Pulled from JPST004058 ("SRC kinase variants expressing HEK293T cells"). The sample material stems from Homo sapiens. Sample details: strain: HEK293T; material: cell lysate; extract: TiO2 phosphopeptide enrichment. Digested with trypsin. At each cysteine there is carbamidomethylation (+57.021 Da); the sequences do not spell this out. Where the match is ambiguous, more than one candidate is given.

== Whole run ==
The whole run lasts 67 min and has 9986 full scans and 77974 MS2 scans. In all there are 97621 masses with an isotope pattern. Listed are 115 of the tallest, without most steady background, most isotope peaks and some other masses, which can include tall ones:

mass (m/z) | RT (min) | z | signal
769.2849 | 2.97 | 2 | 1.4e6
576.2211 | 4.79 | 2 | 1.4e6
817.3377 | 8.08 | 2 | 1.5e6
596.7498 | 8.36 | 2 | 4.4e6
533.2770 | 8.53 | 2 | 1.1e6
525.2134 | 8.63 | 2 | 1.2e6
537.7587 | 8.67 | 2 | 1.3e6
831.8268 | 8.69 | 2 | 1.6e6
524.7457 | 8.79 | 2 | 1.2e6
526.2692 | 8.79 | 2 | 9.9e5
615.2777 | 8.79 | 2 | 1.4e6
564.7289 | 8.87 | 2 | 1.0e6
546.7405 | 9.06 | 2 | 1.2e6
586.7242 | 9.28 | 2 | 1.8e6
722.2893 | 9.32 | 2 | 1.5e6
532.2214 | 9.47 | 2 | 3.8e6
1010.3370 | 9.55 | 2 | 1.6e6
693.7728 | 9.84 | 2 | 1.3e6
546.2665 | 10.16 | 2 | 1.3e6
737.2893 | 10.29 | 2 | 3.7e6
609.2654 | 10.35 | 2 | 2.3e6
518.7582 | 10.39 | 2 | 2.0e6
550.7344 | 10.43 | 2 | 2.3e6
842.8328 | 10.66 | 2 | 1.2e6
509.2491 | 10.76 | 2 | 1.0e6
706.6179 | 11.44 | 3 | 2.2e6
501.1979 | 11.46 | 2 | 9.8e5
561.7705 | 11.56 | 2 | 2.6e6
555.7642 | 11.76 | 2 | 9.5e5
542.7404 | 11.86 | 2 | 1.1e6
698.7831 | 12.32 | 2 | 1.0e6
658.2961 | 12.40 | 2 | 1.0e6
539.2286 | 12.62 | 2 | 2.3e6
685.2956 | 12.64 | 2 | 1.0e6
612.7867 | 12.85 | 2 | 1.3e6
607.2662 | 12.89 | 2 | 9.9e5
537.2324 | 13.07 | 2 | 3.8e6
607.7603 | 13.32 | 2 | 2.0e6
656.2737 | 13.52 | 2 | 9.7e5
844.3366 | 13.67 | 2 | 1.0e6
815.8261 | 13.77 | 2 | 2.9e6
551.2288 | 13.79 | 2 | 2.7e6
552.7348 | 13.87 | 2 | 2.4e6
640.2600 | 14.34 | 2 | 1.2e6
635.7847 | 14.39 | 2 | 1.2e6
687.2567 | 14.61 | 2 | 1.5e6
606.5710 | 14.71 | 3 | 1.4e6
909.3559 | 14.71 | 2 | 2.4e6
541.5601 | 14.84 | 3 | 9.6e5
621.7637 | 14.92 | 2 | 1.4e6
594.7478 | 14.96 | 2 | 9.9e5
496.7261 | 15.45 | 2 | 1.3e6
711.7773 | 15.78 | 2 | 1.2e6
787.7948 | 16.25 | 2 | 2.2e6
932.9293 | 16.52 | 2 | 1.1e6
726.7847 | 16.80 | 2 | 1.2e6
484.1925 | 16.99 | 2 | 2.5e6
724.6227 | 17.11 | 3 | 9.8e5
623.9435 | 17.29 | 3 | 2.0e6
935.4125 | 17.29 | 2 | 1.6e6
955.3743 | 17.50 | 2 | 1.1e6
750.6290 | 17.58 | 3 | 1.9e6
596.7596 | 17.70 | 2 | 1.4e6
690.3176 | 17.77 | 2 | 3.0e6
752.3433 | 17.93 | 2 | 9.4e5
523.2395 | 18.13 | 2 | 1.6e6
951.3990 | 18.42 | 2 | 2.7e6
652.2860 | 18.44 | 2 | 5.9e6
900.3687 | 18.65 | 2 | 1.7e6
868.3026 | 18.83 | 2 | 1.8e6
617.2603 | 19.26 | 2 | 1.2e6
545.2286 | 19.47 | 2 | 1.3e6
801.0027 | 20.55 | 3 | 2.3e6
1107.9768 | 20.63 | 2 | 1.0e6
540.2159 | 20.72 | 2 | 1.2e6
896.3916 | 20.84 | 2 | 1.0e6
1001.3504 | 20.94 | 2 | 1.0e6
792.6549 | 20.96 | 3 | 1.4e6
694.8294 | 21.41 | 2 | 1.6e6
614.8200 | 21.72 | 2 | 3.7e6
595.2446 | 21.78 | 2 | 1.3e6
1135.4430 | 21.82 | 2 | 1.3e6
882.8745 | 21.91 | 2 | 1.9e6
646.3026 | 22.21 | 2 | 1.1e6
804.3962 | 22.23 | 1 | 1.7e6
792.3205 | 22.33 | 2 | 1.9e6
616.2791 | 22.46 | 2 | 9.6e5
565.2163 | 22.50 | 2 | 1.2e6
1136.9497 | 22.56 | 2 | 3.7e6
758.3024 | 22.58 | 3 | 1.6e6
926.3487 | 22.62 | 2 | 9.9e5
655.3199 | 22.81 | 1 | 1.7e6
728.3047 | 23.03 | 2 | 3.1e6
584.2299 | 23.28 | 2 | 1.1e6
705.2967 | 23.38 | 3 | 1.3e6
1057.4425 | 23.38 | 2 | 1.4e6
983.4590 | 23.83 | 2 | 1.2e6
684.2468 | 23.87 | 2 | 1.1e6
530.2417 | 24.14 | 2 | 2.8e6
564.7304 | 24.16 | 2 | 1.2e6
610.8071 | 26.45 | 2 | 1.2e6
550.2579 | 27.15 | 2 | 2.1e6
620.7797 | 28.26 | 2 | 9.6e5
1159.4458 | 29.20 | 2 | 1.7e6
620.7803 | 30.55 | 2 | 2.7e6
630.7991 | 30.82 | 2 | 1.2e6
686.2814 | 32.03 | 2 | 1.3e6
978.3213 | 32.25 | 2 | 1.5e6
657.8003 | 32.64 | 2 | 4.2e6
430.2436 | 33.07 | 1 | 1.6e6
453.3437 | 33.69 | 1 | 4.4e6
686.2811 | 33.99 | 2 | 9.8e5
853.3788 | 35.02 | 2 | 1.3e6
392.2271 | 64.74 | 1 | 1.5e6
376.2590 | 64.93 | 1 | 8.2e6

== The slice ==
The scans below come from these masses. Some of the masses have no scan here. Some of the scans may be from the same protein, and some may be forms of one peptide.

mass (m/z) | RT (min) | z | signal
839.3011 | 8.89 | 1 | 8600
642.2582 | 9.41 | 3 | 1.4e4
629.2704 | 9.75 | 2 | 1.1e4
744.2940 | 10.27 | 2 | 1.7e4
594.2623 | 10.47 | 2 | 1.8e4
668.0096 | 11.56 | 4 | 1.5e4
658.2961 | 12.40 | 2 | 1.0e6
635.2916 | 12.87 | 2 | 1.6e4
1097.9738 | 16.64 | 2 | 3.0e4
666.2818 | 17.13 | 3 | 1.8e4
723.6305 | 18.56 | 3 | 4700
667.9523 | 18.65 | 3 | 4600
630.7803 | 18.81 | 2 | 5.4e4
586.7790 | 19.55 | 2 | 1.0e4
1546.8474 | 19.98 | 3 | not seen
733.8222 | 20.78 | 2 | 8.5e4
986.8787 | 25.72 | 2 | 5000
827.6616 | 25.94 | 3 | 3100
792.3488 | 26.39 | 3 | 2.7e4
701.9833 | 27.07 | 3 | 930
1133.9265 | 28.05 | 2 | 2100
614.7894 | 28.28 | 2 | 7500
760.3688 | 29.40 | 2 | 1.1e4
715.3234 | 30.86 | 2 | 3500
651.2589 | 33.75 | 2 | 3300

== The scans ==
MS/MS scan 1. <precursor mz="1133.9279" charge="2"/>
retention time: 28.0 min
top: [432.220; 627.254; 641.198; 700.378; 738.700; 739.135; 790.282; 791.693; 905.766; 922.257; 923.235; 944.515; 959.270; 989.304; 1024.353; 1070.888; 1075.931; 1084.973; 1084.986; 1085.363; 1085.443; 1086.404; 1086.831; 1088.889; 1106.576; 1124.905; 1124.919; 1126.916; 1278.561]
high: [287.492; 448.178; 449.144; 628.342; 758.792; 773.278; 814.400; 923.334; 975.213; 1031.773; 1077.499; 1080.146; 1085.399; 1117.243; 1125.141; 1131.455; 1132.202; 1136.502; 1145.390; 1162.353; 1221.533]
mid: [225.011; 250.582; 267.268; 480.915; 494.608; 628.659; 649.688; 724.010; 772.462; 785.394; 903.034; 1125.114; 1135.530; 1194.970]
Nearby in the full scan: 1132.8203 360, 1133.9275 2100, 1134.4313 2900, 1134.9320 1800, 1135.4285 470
What each peak is: b9 (989.304), precursor-18^2 (1124.919), y11 (1278.561), y10 (1221.533), y7 (814.400), y5 (628.342)
Peptide: S[Phospho]SESSCGVDGDYEDAELNPR, 0.45; SSESS[Phospho]CGVDGDYEDAELNPR, 0.05
Protein: Breakpoint cluster region protein (BCR, P11274), if the peptide is right

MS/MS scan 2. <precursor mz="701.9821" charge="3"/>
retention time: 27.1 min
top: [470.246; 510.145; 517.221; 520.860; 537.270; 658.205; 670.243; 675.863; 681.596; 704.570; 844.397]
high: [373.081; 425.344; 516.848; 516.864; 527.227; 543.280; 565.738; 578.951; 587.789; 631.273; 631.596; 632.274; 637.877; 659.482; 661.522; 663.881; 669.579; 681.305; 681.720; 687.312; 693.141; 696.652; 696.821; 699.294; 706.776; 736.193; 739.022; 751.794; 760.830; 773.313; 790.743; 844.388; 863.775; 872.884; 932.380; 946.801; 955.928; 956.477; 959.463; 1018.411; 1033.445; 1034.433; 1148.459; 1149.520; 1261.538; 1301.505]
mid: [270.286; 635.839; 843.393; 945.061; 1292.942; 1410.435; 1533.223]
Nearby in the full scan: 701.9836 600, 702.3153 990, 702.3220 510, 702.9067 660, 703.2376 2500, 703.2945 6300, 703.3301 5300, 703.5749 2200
What each peak is: y9^2 (517.221), y10-18^2 (565.738), b5 (543.280), y11^2 (631.273), b15^2 (872.884), b9 (956.477), b12-18^2 (699.294), y9 (1033.445), y10 (1148.459), y8 (932.380), y11 (1261.538), b8 (843.393)
Peptide: RIEGSGDQIDTY[Phospho]ELSGGAR, 0.90
Protein: Dynamin-1 (DNM1, Q05193)

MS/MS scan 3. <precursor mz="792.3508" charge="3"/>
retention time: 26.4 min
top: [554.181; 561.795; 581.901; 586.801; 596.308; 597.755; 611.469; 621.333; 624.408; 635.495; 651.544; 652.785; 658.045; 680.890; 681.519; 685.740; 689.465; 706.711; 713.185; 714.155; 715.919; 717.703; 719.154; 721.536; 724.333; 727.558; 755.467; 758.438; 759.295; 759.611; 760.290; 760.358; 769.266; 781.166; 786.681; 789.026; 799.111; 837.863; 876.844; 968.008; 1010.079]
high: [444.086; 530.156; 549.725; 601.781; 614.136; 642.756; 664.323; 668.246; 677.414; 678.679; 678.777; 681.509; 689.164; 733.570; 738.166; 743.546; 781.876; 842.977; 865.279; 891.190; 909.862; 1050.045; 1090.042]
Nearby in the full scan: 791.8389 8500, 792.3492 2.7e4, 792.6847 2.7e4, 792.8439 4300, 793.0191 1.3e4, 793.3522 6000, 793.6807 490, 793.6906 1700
What each peak is: b7 (724.333), b10^2 (597.755), precursor-17^3 (786.681)
Peptide: TDHGAEIVY[Phospho]KSPVVS[Phospho]GDTSPR, 0.15; TDHGAEIVYKS[Phospho]PVVS[Phospho]GDTSPR, 0.10; TDHGAEIVYKSPVVS[Phospho]GDTS[Phospho]PR, 0.05
Protein: Microtubule-associated protein tau (MAPT, P10636), if the peptide is right

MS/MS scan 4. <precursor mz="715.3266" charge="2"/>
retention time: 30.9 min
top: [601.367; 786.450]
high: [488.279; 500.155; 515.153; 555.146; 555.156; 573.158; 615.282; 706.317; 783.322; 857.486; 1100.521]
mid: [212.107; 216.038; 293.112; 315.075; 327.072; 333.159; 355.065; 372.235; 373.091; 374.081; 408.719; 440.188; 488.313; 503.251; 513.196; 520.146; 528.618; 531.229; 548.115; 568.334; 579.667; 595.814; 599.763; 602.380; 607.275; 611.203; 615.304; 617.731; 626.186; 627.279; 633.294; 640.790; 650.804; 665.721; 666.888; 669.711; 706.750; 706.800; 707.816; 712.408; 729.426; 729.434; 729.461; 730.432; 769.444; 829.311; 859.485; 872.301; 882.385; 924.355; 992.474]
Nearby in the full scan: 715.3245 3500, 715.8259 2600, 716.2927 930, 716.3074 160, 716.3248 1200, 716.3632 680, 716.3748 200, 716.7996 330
What each peak is: y7 (786.450), y5 (601.367), y10^2 (615.282), b4-18 (555.146), y8 (857.486), precursor-18^2 (706.317), y4 (488.279), int Y[Phospho]AGQ (500.155), int AEY[Phospho]A (515.153), b4 (573.158), y9 (1100.521), b8-18 (924.355), precursor-17^2 (706.800), y11^2 (650.804), b5-18 (626.186), y6-17 (712.408), y6 (729.426), int Y[Phospho]A (315.075)
Peptide: EAEY[Phospho]AGQLAELR, 0.99
Protein: Ski-like protein (SKIL, P12757)

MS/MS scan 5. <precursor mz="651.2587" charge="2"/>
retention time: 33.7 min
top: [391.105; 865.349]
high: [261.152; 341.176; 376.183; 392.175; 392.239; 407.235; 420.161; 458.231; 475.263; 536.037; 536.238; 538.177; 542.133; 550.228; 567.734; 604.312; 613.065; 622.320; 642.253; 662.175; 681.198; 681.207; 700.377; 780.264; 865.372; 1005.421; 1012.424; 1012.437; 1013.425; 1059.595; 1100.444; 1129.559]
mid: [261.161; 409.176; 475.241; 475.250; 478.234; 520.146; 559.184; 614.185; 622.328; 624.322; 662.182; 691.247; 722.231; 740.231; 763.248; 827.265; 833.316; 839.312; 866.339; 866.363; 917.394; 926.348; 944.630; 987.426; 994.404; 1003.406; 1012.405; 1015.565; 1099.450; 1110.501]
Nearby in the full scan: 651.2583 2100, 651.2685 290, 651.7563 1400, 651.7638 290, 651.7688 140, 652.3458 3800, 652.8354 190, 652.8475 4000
What each peak is: y6 (865.349), y8^2 (550.228), precursor-18^2 (642.253), y7 iso1 (1013.425), y7 (1012.424), y5 (622.320), int FY[Phospho]F (538.177), y3 (376.183), y5-18 (604.312), b6 (827.265), y4 (475.250), b5-18 (662.182), y7-18 (994.404), y8 (1099.450)
Peptide: SDSFY[Phospho]FVDNK, 0.99
Protein: Protein unc-119 homolog B (UNC119B, A6NIH7)

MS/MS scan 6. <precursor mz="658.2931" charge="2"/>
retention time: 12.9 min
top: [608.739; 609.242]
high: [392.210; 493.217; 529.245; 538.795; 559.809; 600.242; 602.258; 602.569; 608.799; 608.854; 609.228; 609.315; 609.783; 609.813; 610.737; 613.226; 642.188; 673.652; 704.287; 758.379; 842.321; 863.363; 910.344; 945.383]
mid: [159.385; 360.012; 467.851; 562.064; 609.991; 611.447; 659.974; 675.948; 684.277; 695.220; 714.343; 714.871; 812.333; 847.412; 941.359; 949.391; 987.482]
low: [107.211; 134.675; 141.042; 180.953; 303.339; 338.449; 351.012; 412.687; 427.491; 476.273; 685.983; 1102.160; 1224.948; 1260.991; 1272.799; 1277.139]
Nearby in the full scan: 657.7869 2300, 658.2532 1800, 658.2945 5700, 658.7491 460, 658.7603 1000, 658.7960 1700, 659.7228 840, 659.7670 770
What each peak is: none made
Peptide: unknown

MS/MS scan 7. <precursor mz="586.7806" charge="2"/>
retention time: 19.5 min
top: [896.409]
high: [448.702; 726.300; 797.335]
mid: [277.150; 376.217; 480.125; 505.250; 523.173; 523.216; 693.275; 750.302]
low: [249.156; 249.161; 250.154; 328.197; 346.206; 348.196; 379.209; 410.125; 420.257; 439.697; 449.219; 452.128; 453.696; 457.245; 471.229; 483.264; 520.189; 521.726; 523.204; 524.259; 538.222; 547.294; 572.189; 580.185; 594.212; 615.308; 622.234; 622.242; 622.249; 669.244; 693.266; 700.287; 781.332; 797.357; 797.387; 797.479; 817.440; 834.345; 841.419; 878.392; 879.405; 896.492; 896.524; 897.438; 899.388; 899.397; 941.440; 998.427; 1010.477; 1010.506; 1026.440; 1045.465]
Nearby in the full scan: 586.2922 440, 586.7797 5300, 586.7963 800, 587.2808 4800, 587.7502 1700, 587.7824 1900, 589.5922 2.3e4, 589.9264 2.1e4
What each peak is: y8 (896.409), y7 (797.335), y8^2 (448.702), y6 (726.300), y9^2 (505.250), b2 (277.150), b3 (376.217), int AY[Phospho]H (452.128), a2 (249.161), y5 (483.264), y4-18 (328.197), b9 (1026.440), y4 (346.206)
Peptide: YIVAY[Phospho]HAAGK, 0.99
Protein: Pseudouridylate synthase 7 homolog (PUS7, Q96PZ0)

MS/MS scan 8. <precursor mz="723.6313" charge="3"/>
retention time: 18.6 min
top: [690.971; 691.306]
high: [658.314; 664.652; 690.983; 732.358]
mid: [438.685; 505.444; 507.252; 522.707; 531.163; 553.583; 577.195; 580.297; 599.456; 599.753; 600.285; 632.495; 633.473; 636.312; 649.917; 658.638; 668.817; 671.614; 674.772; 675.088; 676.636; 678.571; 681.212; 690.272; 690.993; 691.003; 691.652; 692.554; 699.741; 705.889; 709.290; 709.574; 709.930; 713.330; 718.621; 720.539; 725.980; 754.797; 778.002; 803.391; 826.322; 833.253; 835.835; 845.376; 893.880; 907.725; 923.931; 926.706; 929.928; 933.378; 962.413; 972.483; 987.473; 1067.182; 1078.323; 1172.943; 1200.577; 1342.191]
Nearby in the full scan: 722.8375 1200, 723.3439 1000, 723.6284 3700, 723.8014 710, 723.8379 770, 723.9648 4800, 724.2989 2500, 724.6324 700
What each peak is: precursor-98^3 (690.971), y6 (732.358), y7 (803.391), y13^2 (600.285), y17-17^2 (835.835), b16^2 (754.797), b7 (833.253), y14^2 (668.817)
Peptide: TGS[Phospho]RPSS[Phospho]HGGGGPAAAEEEVR, 0.20; TGS[Phospho]RPS[Phospho]SHGGGGPAAAEEEVR, 0.15; T[Phospho]GS[Phospho]RPSSHGGGGPAAAEEEVR, 0.15; TGSRPS[Phospho]S[Phospho]HGGGGPAAAEEEVR, 0.15
Protein: Diacylglycerol O-acyltransferase 1 (DGAT1, O75907), if the peptide is right

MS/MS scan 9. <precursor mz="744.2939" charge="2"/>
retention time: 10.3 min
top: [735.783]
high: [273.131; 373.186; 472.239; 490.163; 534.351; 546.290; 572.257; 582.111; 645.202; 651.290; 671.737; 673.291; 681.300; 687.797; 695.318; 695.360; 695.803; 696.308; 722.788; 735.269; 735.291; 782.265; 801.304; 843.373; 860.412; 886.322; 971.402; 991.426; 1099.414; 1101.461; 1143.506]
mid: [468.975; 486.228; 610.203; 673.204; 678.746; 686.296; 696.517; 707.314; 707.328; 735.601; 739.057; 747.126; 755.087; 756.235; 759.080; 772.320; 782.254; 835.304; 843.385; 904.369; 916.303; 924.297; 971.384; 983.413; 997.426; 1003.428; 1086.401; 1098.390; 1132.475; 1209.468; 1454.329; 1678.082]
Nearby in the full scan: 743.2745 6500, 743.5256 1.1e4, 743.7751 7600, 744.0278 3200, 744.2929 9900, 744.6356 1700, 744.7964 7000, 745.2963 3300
What each peak is: precursor-17^2 (735.783), precursor-18^2 (735.291), y9^2 (572.257), y4-17 (472.239), y7 (843.373), b4 (645.202), y5 (546.290), b5 (782.265), y9 (1143.506), b8 (1098.390), b6-18 (924.297)
Peptide: TY[Phospho]HYHCGVQDK, 0.85; TYHY[Phospho]HCGVQDK, 0.15
Protein: PHD finger protein 6 (PHF6, Q8IWS0)

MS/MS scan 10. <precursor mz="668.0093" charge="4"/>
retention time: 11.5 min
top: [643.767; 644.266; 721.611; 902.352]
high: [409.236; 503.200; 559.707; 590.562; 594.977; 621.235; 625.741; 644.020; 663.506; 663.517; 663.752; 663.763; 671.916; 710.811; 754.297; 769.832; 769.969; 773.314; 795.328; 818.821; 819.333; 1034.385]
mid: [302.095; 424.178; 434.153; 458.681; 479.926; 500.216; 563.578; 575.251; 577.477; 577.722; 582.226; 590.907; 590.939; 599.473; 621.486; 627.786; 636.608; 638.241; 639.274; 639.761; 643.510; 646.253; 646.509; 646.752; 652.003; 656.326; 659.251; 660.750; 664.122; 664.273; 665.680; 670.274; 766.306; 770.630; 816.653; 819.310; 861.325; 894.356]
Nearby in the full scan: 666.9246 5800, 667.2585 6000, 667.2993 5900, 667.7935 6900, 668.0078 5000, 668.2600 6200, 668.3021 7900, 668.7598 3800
What each peak is: b9 (902.352), precursor-18^4 (663.506), precursor-18^4 iso1 (663.763), precursor-17^4 (663.752), y11^3 (503.200), y12^2 (818.821), y11^2 (754.297), b8 (773.314), y12-98^2 (769.832), y3 (409.236), b5 (500.216), precursor-98^4 (643.510), y21^3 (861.325), y21^4 iso1 (646.509), y6^2 (424.178), y21^4 (646.253)
Peptide: STSSHGTDEMESSSY[Phospho]RDRS[Phospho]PHR, 0.20; STSSHGTDEMESS[Phospho]SYRDRS[Phospho]PHR, 0.10; STSSHGTDEMES[Phospho]SSYRDRS[Phospho]PHR, 0.10; STSSHGTDEMESSS[Phospho]YRDRS[Phospho]PHR, 0.10
Protein: PHD finger protein 6 (PHF6, Q8IWS0), if the peptide is right

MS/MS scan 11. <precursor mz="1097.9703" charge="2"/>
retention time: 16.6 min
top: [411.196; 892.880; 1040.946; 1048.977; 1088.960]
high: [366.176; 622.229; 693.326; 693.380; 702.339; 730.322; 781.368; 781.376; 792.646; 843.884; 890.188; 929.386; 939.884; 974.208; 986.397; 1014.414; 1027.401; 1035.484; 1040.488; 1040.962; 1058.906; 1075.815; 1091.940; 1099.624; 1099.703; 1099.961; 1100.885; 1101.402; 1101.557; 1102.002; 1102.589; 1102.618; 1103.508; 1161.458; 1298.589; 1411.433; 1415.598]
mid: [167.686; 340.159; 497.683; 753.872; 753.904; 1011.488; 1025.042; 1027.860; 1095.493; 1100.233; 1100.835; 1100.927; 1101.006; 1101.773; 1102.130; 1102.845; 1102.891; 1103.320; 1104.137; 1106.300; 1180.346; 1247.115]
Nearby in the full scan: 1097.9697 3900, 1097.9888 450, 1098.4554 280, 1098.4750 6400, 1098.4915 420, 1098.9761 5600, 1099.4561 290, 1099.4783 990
What each peak is: y20^2 (892.880), precursor-98^2 (1048.977), precursor-18^2 (1088.960), b6 (411.196), y24^2 (1040.946), y20-98^2 (843.884), b10 (693.326), b14 (1035.484), y10 (986.397), y15 (1415.598), b5 (340.159)
Peptide: GGPGAAPGGASPASSSSAASS[Phospho]PSSGR, 0.40; GGPGAAPGGASPASSSSAAS[Phospho]SPSSGR, 0.20; GGPGAAPGGASPASSSSAASSPS[Phospho]SGR, 0.15; GGPGAAPGGASPASSSSAASSPSS[Phospho]GR, 0.15
Protein: Krueppel-like factor 16 (KLF16, Q9BXK1)

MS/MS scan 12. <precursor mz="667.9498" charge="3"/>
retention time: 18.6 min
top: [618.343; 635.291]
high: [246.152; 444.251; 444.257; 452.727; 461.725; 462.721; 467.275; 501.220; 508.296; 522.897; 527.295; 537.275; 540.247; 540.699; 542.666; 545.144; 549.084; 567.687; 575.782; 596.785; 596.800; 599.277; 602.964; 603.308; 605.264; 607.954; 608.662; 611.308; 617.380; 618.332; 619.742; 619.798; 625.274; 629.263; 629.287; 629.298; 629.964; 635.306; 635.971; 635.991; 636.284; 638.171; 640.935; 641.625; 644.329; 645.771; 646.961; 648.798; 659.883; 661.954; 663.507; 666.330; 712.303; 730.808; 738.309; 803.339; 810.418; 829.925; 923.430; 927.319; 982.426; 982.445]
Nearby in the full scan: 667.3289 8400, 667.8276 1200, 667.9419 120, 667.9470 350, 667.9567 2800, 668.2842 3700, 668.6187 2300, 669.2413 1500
What each peak is: precursor-98^3 (635.291), y8^2 (461.725), y5-98 (527.295), y4 (444.257), b8-98 (982.426), b10^2 (645.771), y5 (625.274), b8^2 (540.699), b12-98^2 (730.808), precursor-18^3 (661.954), b9-98^2 (540.247), y12^2 (738.309), b10-98^2 (596.785), y6 (712.303), y2 (246.152)
Peptide: M[Oxidation]HIEKDET[Phospho]PLST[Phospho]PTAR, 0.80; M[Oxidation]HIEKDET[Phospho]PLS[Phospho]TPTAR, 0.10
Protein: Dachshund homolog 1 (DACH1, Q9UI36)

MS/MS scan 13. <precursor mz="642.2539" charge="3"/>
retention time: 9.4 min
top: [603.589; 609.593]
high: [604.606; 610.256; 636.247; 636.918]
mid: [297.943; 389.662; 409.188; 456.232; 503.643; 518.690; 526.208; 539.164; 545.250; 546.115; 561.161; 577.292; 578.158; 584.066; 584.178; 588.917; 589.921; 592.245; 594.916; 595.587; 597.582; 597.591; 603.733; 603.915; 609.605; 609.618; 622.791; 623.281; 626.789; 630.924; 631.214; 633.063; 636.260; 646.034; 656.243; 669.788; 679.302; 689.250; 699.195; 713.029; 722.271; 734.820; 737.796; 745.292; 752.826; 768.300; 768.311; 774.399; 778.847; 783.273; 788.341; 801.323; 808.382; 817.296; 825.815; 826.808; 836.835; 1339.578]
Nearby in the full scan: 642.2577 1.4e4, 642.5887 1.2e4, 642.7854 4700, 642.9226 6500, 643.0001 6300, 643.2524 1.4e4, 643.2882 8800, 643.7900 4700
What each peak is: precursor-98^3 (609.593), precursor-18^3 (636.247), y15^2 (836.835), y12-98^2 (623.281), y16^3 (603.915), b7-18 (722.271), y7 (774.399), y14^2 (801.323)
Peptide: DHAEEGTS[Phospho]EDGTKPDEK, 0.55; DHAEEGT[Phospho]SEDGTKPDEK, 0.30
Protein: G patch domain-containing protein 8 (GPATCH8, Q9UKJ3)

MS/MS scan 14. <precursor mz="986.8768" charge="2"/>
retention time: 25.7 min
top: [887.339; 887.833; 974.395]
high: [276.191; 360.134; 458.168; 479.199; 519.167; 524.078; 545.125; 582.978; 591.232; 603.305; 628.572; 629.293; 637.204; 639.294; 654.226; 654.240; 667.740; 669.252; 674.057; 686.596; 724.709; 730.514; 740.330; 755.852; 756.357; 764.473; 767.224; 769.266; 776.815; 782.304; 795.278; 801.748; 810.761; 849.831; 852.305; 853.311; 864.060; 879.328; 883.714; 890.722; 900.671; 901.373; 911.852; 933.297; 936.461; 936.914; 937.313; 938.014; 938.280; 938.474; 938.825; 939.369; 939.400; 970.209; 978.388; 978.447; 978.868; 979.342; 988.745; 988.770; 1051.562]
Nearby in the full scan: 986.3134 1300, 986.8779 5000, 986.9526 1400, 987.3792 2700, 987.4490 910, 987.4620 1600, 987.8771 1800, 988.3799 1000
What each peak is: y13^2 iso1 (887.833), y13^2 (887.339), y7 (974.395), y5 (603.305), b5 (654.240), b6 (769.266), b5-17 (637.204), b7-18 (852.305), b3 (360.134)
Peptide: AQCYMDTEQY[Phospho]EEAVR, 0.75; AQCYMDT[Phospho]EQYEEAVR, 0.15
Protein: DnaJ homolog subfamily C member 7 (DNAJC7, Q99615)

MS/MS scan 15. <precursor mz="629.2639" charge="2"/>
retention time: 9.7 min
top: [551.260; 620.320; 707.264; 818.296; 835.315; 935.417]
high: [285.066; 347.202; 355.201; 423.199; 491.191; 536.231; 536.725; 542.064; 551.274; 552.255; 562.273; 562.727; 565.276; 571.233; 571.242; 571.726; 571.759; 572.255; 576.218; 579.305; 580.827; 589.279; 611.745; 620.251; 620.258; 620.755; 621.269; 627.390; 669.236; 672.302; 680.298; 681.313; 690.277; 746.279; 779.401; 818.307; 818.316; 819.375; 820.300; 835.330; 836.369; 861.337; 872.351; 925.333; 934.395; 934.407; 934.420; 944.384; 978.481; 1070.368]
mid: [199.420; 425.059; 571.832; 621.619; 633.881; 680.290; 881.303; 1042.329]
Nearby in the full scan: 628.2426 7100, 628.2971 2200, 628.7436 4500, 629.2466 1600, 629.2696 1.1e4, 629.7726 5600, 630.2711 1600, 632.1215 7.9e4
What each peak is: y5 (707.264), b5 (551.260), y6-17 (818.296), y7 (934.395), y8^2 (536.231), precursor-17^2 (620.755), b6 (680.298), precursor-18^2 (620.258), b4 (423.199), y3 (491.191), y6 (835.330)
Peptide: DAHVQESY[Phospho]TK, 0.99
Protein: Shugoshin 2 (SGO2, Q562F6)

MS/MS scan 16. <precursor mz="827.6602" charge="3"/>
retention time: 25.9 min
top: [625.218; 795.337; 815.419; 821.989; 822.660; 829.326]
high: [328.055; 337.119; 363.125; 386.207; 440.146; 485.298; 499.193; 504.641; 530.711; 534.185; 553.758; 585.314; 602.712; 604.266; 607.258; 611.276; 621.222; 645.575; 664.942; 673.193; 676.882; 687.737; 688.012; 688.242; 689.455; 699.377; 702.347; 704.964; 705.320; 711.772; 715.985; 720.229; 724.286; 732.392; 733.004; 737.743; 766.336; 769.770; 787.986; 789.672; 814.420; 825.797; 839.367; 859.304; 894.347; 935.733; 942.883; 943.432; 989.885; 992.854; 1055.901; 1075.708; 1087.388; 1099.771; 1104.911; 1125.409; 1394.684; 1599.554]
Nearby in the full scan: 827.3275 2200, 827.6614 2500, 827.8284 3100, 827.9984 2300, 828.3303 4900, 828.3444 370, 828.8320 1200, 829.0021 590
What each peak is: y7 iso1 (815.419), b10 (1087.388), y6 (699.377), y9^2 (553.758), y14-18^2 (766.336), y20-17^2 (1125.409), b20^2 (1104.911), b6 (604.266), b13^2 iso1 (688.242), b13^2 (687.737), y8 (943.432), b12-18^2 (621.222), y7 (814.420), y10^2 (611.276), b20-98^2 (1055.901)
Peptide: GRSSESS[Phospho]CGVDGDYEDAELNPR picked at isotope +1, 0.40; GRSSES[Phospho]SCGVDGDYEDAELNPR picked at isotope +1, 0.10; GRSS[Phospho]ESSCGVDGDYEDAELNPR picked at isotope +1, 0.10; GRS[Phospho]SESSCGVDGDYEDAELNPR picked at isotope +1, 0.05
Protein: Breakpoint cluster region protein (BCR, P11274), if the peptide is right

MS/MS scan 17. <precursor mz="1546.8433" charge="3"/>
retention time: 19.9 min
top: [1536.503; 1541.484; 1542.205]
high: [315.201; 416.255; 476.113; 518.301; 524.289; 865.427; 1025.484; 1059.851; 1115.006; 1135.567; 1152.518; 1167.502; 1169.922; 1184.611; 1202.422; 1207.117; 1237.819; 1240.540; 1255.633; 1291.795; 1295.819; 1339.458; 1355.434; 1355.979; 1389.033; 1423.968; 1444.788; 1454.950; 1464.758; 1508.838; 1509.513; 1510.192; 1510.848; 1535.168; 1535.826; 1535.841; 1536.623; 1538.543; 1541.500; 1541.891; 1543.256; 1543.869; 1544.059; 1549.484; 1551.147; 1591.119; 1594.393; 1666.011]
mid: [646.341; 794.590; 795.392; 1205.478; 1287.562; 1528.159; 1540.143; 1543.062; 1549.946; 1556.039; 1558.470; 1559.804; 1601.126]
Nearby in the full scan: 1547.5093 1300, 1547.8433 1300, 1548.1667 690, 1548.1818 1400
What each peak is: none made
Peptide: none found

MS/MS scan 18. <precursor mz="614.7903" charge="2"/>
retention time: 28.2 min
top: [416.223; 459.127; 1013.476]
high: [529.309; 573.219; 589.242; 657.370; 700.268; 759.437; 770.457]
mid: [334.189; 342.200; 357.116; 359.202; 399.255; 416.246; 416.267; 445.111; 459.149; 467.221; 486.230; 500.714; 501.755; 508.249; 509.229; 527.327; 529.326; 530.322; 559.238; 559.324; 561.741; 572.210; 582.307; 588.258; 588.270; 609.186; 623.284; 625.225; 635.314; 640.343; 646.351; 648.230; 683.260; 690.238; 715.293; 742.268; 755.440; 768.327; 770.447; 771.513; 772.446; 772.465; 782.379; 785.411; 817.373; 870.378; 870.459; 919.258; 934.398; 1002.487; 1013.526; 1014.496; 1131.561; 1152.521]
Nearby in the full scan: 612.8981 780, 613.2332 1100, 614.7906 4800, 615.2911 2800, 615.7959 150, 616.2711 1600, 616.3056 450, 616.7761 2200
What each peak is: y4 (416.223), b3 (459.127), y8 (1013.476), b5 (700.268), y5 (529.309), y6 (657.370), b4 (572.210), y7 (770.447), b7 (870.378), y3 (359.202), y6-17 (640.343)
Peptide: SQY[Phospho]LQLGPSR, 0.99
Protein: CREB-regulated transcription coactivator 1 (CRTC1, Q6UUV9)

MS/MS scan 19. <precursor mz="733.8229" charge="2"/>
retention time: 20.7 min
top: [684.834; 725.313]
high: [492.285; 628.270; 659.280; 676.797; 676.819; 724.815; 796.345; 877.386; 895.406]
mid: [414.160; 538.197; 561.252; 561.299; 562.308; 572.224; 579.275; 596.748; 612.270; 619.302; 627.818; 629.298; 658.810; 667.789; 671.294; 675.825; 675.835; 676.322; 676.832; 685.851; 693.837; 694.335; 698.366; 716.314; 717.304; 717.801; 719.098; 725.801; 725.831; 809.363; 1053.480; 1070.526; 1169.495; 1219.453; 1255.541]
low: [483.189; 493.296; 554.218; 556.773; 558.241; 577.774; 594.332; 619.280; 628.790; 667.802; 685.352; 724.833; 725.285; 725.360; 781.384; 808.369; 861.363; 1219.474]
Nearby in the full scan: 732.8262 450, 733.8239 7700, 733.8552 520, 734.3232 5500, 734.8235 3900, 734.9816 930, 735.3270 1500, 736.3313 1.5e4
What each peak is: precursor-98^2 (684.834), precursor-17^2 (725.313), y12^2 (676.797), y11^2 (628.270), precursor-18^2 (724.815), y6 (796.345), y5 (659.280), y4 (492.285), y7 (895.406), b9-98 (877.386), y6-98 (698.366), b4 (414.160), y10-98 (1070.526), y11 (1255.541), y9 (1053.480), b7 (671.294), y11-98^2 (579.275), y12-98^2 (627.818), b6 (572.224), y5-98 (561.299), y12-18^2 (667.789), b11-98^2 (561.252), b11 (1219.474), b6-18 (554.218), b8 (808.369), b5-18 (483.189)
Peptide: NPSDSAVHS[Phospho]PFTK, 0.99
Protein: Ubiquitin-associated protein 2-like (UBAP2L, Q14157)

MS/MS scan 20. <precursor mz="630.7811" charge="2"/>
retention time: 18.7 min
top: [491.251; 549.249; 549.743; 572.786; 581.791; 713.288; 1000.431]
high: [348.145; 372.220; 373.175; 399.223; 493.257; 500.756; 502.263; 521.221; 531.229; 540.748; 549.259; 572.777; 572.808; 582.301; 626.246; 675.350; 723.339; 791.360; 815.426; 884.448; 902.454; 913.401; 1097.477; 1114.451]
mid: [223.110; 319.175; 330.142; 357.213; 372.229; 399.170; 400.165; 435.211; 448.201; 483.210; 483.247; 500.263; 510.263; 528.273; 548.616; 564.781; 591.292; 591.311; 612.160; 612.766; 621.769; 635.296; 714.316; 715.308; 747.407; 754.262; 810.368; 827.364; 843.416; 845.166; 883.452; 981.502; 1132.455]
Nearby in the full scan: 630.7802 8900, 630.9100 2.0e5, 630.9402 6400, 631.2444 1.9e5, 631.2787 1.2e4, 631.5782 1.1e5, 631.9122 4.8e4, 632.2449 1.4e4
What each peak is: y6 (713.288), y10^2 (549.249), precursor-98^2 (581.791), y9 (1000.431), y3 (372.220), y5 (626.246), y8 (913.401), y8-98 (815.426), y10 (1097.477), y6-18^2 (348.145), b8-98 (791.360), y4-18 (521.221), y9-98 (902.454), b10 (1114.451), precursor-18^2 (621.769), y8-18^2 (448.201), y10-98^2 (500.263), y5-98 (528.273), b6 (635.296), b3-18 (330.142)
Peptide: YPSSISSS[Phospho]PQK, 0.70; YPSSISS[Phospho]SPQK, 0.25
Protein: Ubiquitin-associated protein 2-like (UBAP2L, Q14157)

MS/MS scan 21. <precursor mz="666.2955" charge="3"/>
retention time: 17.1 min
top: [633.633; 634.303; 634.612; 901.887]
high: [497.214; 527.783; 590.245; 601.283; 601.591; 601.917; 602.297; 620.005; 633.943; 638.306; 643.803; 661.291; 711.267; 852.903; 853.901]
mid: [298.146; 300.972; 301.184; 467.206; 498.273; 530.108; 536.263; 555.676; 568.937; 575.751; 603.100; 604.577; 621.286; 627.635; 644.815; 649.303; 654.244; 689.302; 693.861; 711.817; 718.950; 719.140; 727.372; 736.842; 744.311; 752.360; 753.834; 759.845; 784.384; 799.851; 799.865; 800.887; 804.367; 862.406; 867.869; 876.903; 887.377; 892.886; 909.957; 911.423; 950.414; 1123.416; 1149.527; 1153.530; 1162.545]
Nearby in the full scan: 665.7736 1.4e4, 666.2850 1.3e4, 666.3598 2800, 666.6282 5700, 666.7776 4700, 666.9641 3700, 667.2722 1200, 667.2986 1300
What each peak is: precursor-98^3 (633.633), y17^2 (901.887), y18^3 (633.943), y17^3 (601.591), y17-98^2 (852.903), b12^2 (643.803), y7 (711.267), y18^2 (950.414), y3 (301.184), y17-18^2 (892.886), b14^2 (736.842), b6 (621.286), b16-98^2 (799.851), y14-18^2 (744.311), y16-98^2 (804.367), b18-98^2 (876.903), y11^2 (575.751), y6 (654.244)
Peptide: PPPAEEPEARPDGEGS[Phospho]PGK, 0.99
Protein: Breakpoint cluster region protein (BCR, P11274)

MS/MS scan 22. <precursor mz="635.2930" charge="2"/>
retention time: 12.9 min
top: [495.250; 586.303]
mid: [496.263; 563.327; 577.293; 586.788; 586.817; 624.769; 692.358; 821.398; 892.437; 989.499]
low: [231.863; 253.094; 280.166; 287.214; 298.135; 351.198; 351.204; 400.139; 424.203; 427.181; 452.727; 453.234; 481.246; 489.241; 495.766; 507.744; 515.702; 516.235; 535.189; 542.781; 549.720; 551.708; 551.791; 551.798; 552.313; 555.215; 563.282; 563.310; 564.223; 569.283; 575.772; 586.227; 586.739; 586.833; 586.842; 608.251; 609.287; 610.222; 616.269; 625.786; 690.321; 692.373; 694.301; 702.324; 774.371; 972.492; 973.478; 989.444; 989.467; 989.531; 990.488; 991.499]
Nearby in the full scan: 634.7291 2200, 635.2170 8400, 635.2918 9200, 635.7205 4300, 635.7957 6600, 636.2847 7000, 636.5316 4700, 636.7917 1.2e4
What each peak is: precursor-98^2 (586.303), y10^2 (495.250), y10 (989.499), y7 (692.358), y8 (821.398), y9 (892.437), y6 (563.310), b6-98 (609.287), y11^2 (551.791), a2 (253.094), int PAEE (427.181), b3-98 (280.166), b4-98 (351.204), y11-18^2 (542.781)
Peptide: S[Phospho]LPAEEGSSGKK, 0.99
Protein: G patch domain-containing protein 8 (GPATCH8, Q9UKJ3)

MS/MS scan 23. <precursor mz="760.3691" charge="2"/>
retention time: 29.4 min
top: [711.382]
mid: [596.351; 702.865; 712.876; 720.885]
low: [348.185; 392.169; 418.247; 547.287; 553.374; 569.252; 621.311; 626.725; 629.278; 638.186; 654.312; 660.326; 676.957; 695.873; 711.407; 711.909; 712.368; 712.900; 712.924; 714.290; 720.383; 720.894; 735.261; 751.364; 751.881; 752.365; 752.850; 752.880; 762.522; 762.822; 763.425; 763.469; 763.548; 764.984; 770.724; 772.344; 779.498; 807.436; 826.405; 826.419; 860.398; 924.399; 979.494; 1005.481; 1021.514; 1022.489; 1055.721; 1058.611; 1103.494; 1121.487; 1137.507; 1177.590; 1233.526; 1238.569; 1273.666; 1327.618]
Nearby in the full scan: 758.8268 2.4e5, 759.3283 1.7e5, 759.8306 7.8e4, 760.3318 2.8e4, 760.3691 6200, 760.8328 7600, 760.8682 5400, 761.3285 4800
What each peak is: precursor-98^2 (711.382), b6 (596.351), y9^2 (569.252), y11^2 (654.312), y7-98 (826.405), y9 (1137.507), b12-18 (1327.618), precursor-18^2 (751.364), b10 (1103.494), y7 (924.399), y5 (660.326), b8 (860.398)
Peptide: [Acetyl]-AVAVGRPS[Phospho]NEELR, 0.90
Protein: Septin-11 (SEPTIN11, Q9NVA2)

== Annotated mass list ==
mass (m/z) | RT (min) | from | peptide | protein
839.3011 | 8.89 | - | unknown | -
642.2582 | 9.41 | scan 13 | DHAEEGTS[Phospho]EDGTKPDEK (site uncertain) | GPATCH8
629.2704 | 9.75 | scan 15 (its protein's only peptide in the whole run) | DAHVQESY[Phospho]TK | SGO2 (rests on one peptide)
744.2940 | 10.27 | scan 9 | TY[Phospho]HYHCGVQDK (site uncertain) | PHF6
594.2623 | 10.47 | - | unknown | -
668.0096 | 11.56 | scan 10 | STSSHGTDEMESSSY[Phospho]RDRS[Phospho]PHR (only a guess) | PHF6, if the peptide is right
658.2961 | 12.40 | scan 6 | unknown | -
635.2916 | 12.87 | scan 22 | S[Phospho]LPAEEGSSGKK | GPATCH8
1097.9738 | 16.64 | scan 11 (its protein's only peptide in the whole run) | GGPGAAPGGASPASSSSAASS[Phospho]PSSGR (site uncertain) | KLF16 (rests on one peptide)
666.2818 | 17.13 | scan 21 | PPPAEEPEARPDGEGS[Phospho]PGK | BCR
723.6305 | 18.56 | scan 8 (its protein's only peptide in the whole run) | TGS[Phospho]RPSS[Phospho]HGGGGPAAAEEEVR (only a guess) | DGAT1, if the peptide is right (rests on one peptide)
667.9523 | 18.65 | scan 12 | M[Oxidation]HIEKDET[Phospho]PLST[Phospho]PTAR (site uncertain) | DACH1
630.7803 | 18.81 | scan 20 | YPSSISSS[Phospho]PQK (site uncertain) | UBAP2L
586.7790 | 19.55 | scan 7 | YIVAY[Phospho]HAAGK | PUS7
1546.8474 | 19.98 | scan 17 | unknown | -
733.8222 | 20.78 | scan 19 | NPSDSAVHS[Phospho]PFTK | UBAP2L
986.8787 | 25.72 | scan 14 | AQCYMDTEQY[Phospho]EEAVR (site uncertain) | DNAJC7
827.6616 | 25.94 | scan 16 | GRSSESS[Phospho]CGVDGDYEDAELNPR picked at isotope +1 (only a guess) | BCR, if the peptide is right
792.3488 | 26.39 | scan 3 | TDHGAEIVY[Phospho]KSPVVS[Phospho]GDTSPR (only a guess) | MAPT, if the peptide is right
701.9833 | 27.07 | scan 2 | RIEGSGDQIDTY[Phospho]ELSGGAR | DNM1
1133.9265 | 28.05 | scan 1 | S[Phospho]SESSCGVDGDYEDAELNPR (only a guess) | BCR, if the peptide is right
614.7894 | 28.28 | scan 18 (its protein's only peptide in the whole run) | SQY[Phospho]LQLGPSR | CRTC1 (rests on one peptide)
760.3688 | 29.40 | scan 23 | [Acetyl]-AVAVGRPS[Phospho]NEELR | SEPTIN11
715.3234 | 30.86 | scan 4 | EAEY[Phospho]AGQLAELR | SKIL
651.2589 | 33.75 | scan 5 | SDSFY[Phospho]FVDNK | UNC119B

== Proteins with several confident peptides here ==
- Scans 13 and 22: 2 peptides of G patch domain-containing protein 8 (GPATCH8, Q9UKJ3). These scans cover residues 321-337 and 758-769 of its 1502 residues.
- Scans 19 and 20: 2 peptides of Ubiquitin-associated protein 2-like (UBAP2L, Q14157). These scans cover residues 408-420 and 602-612 of its 1087 residues.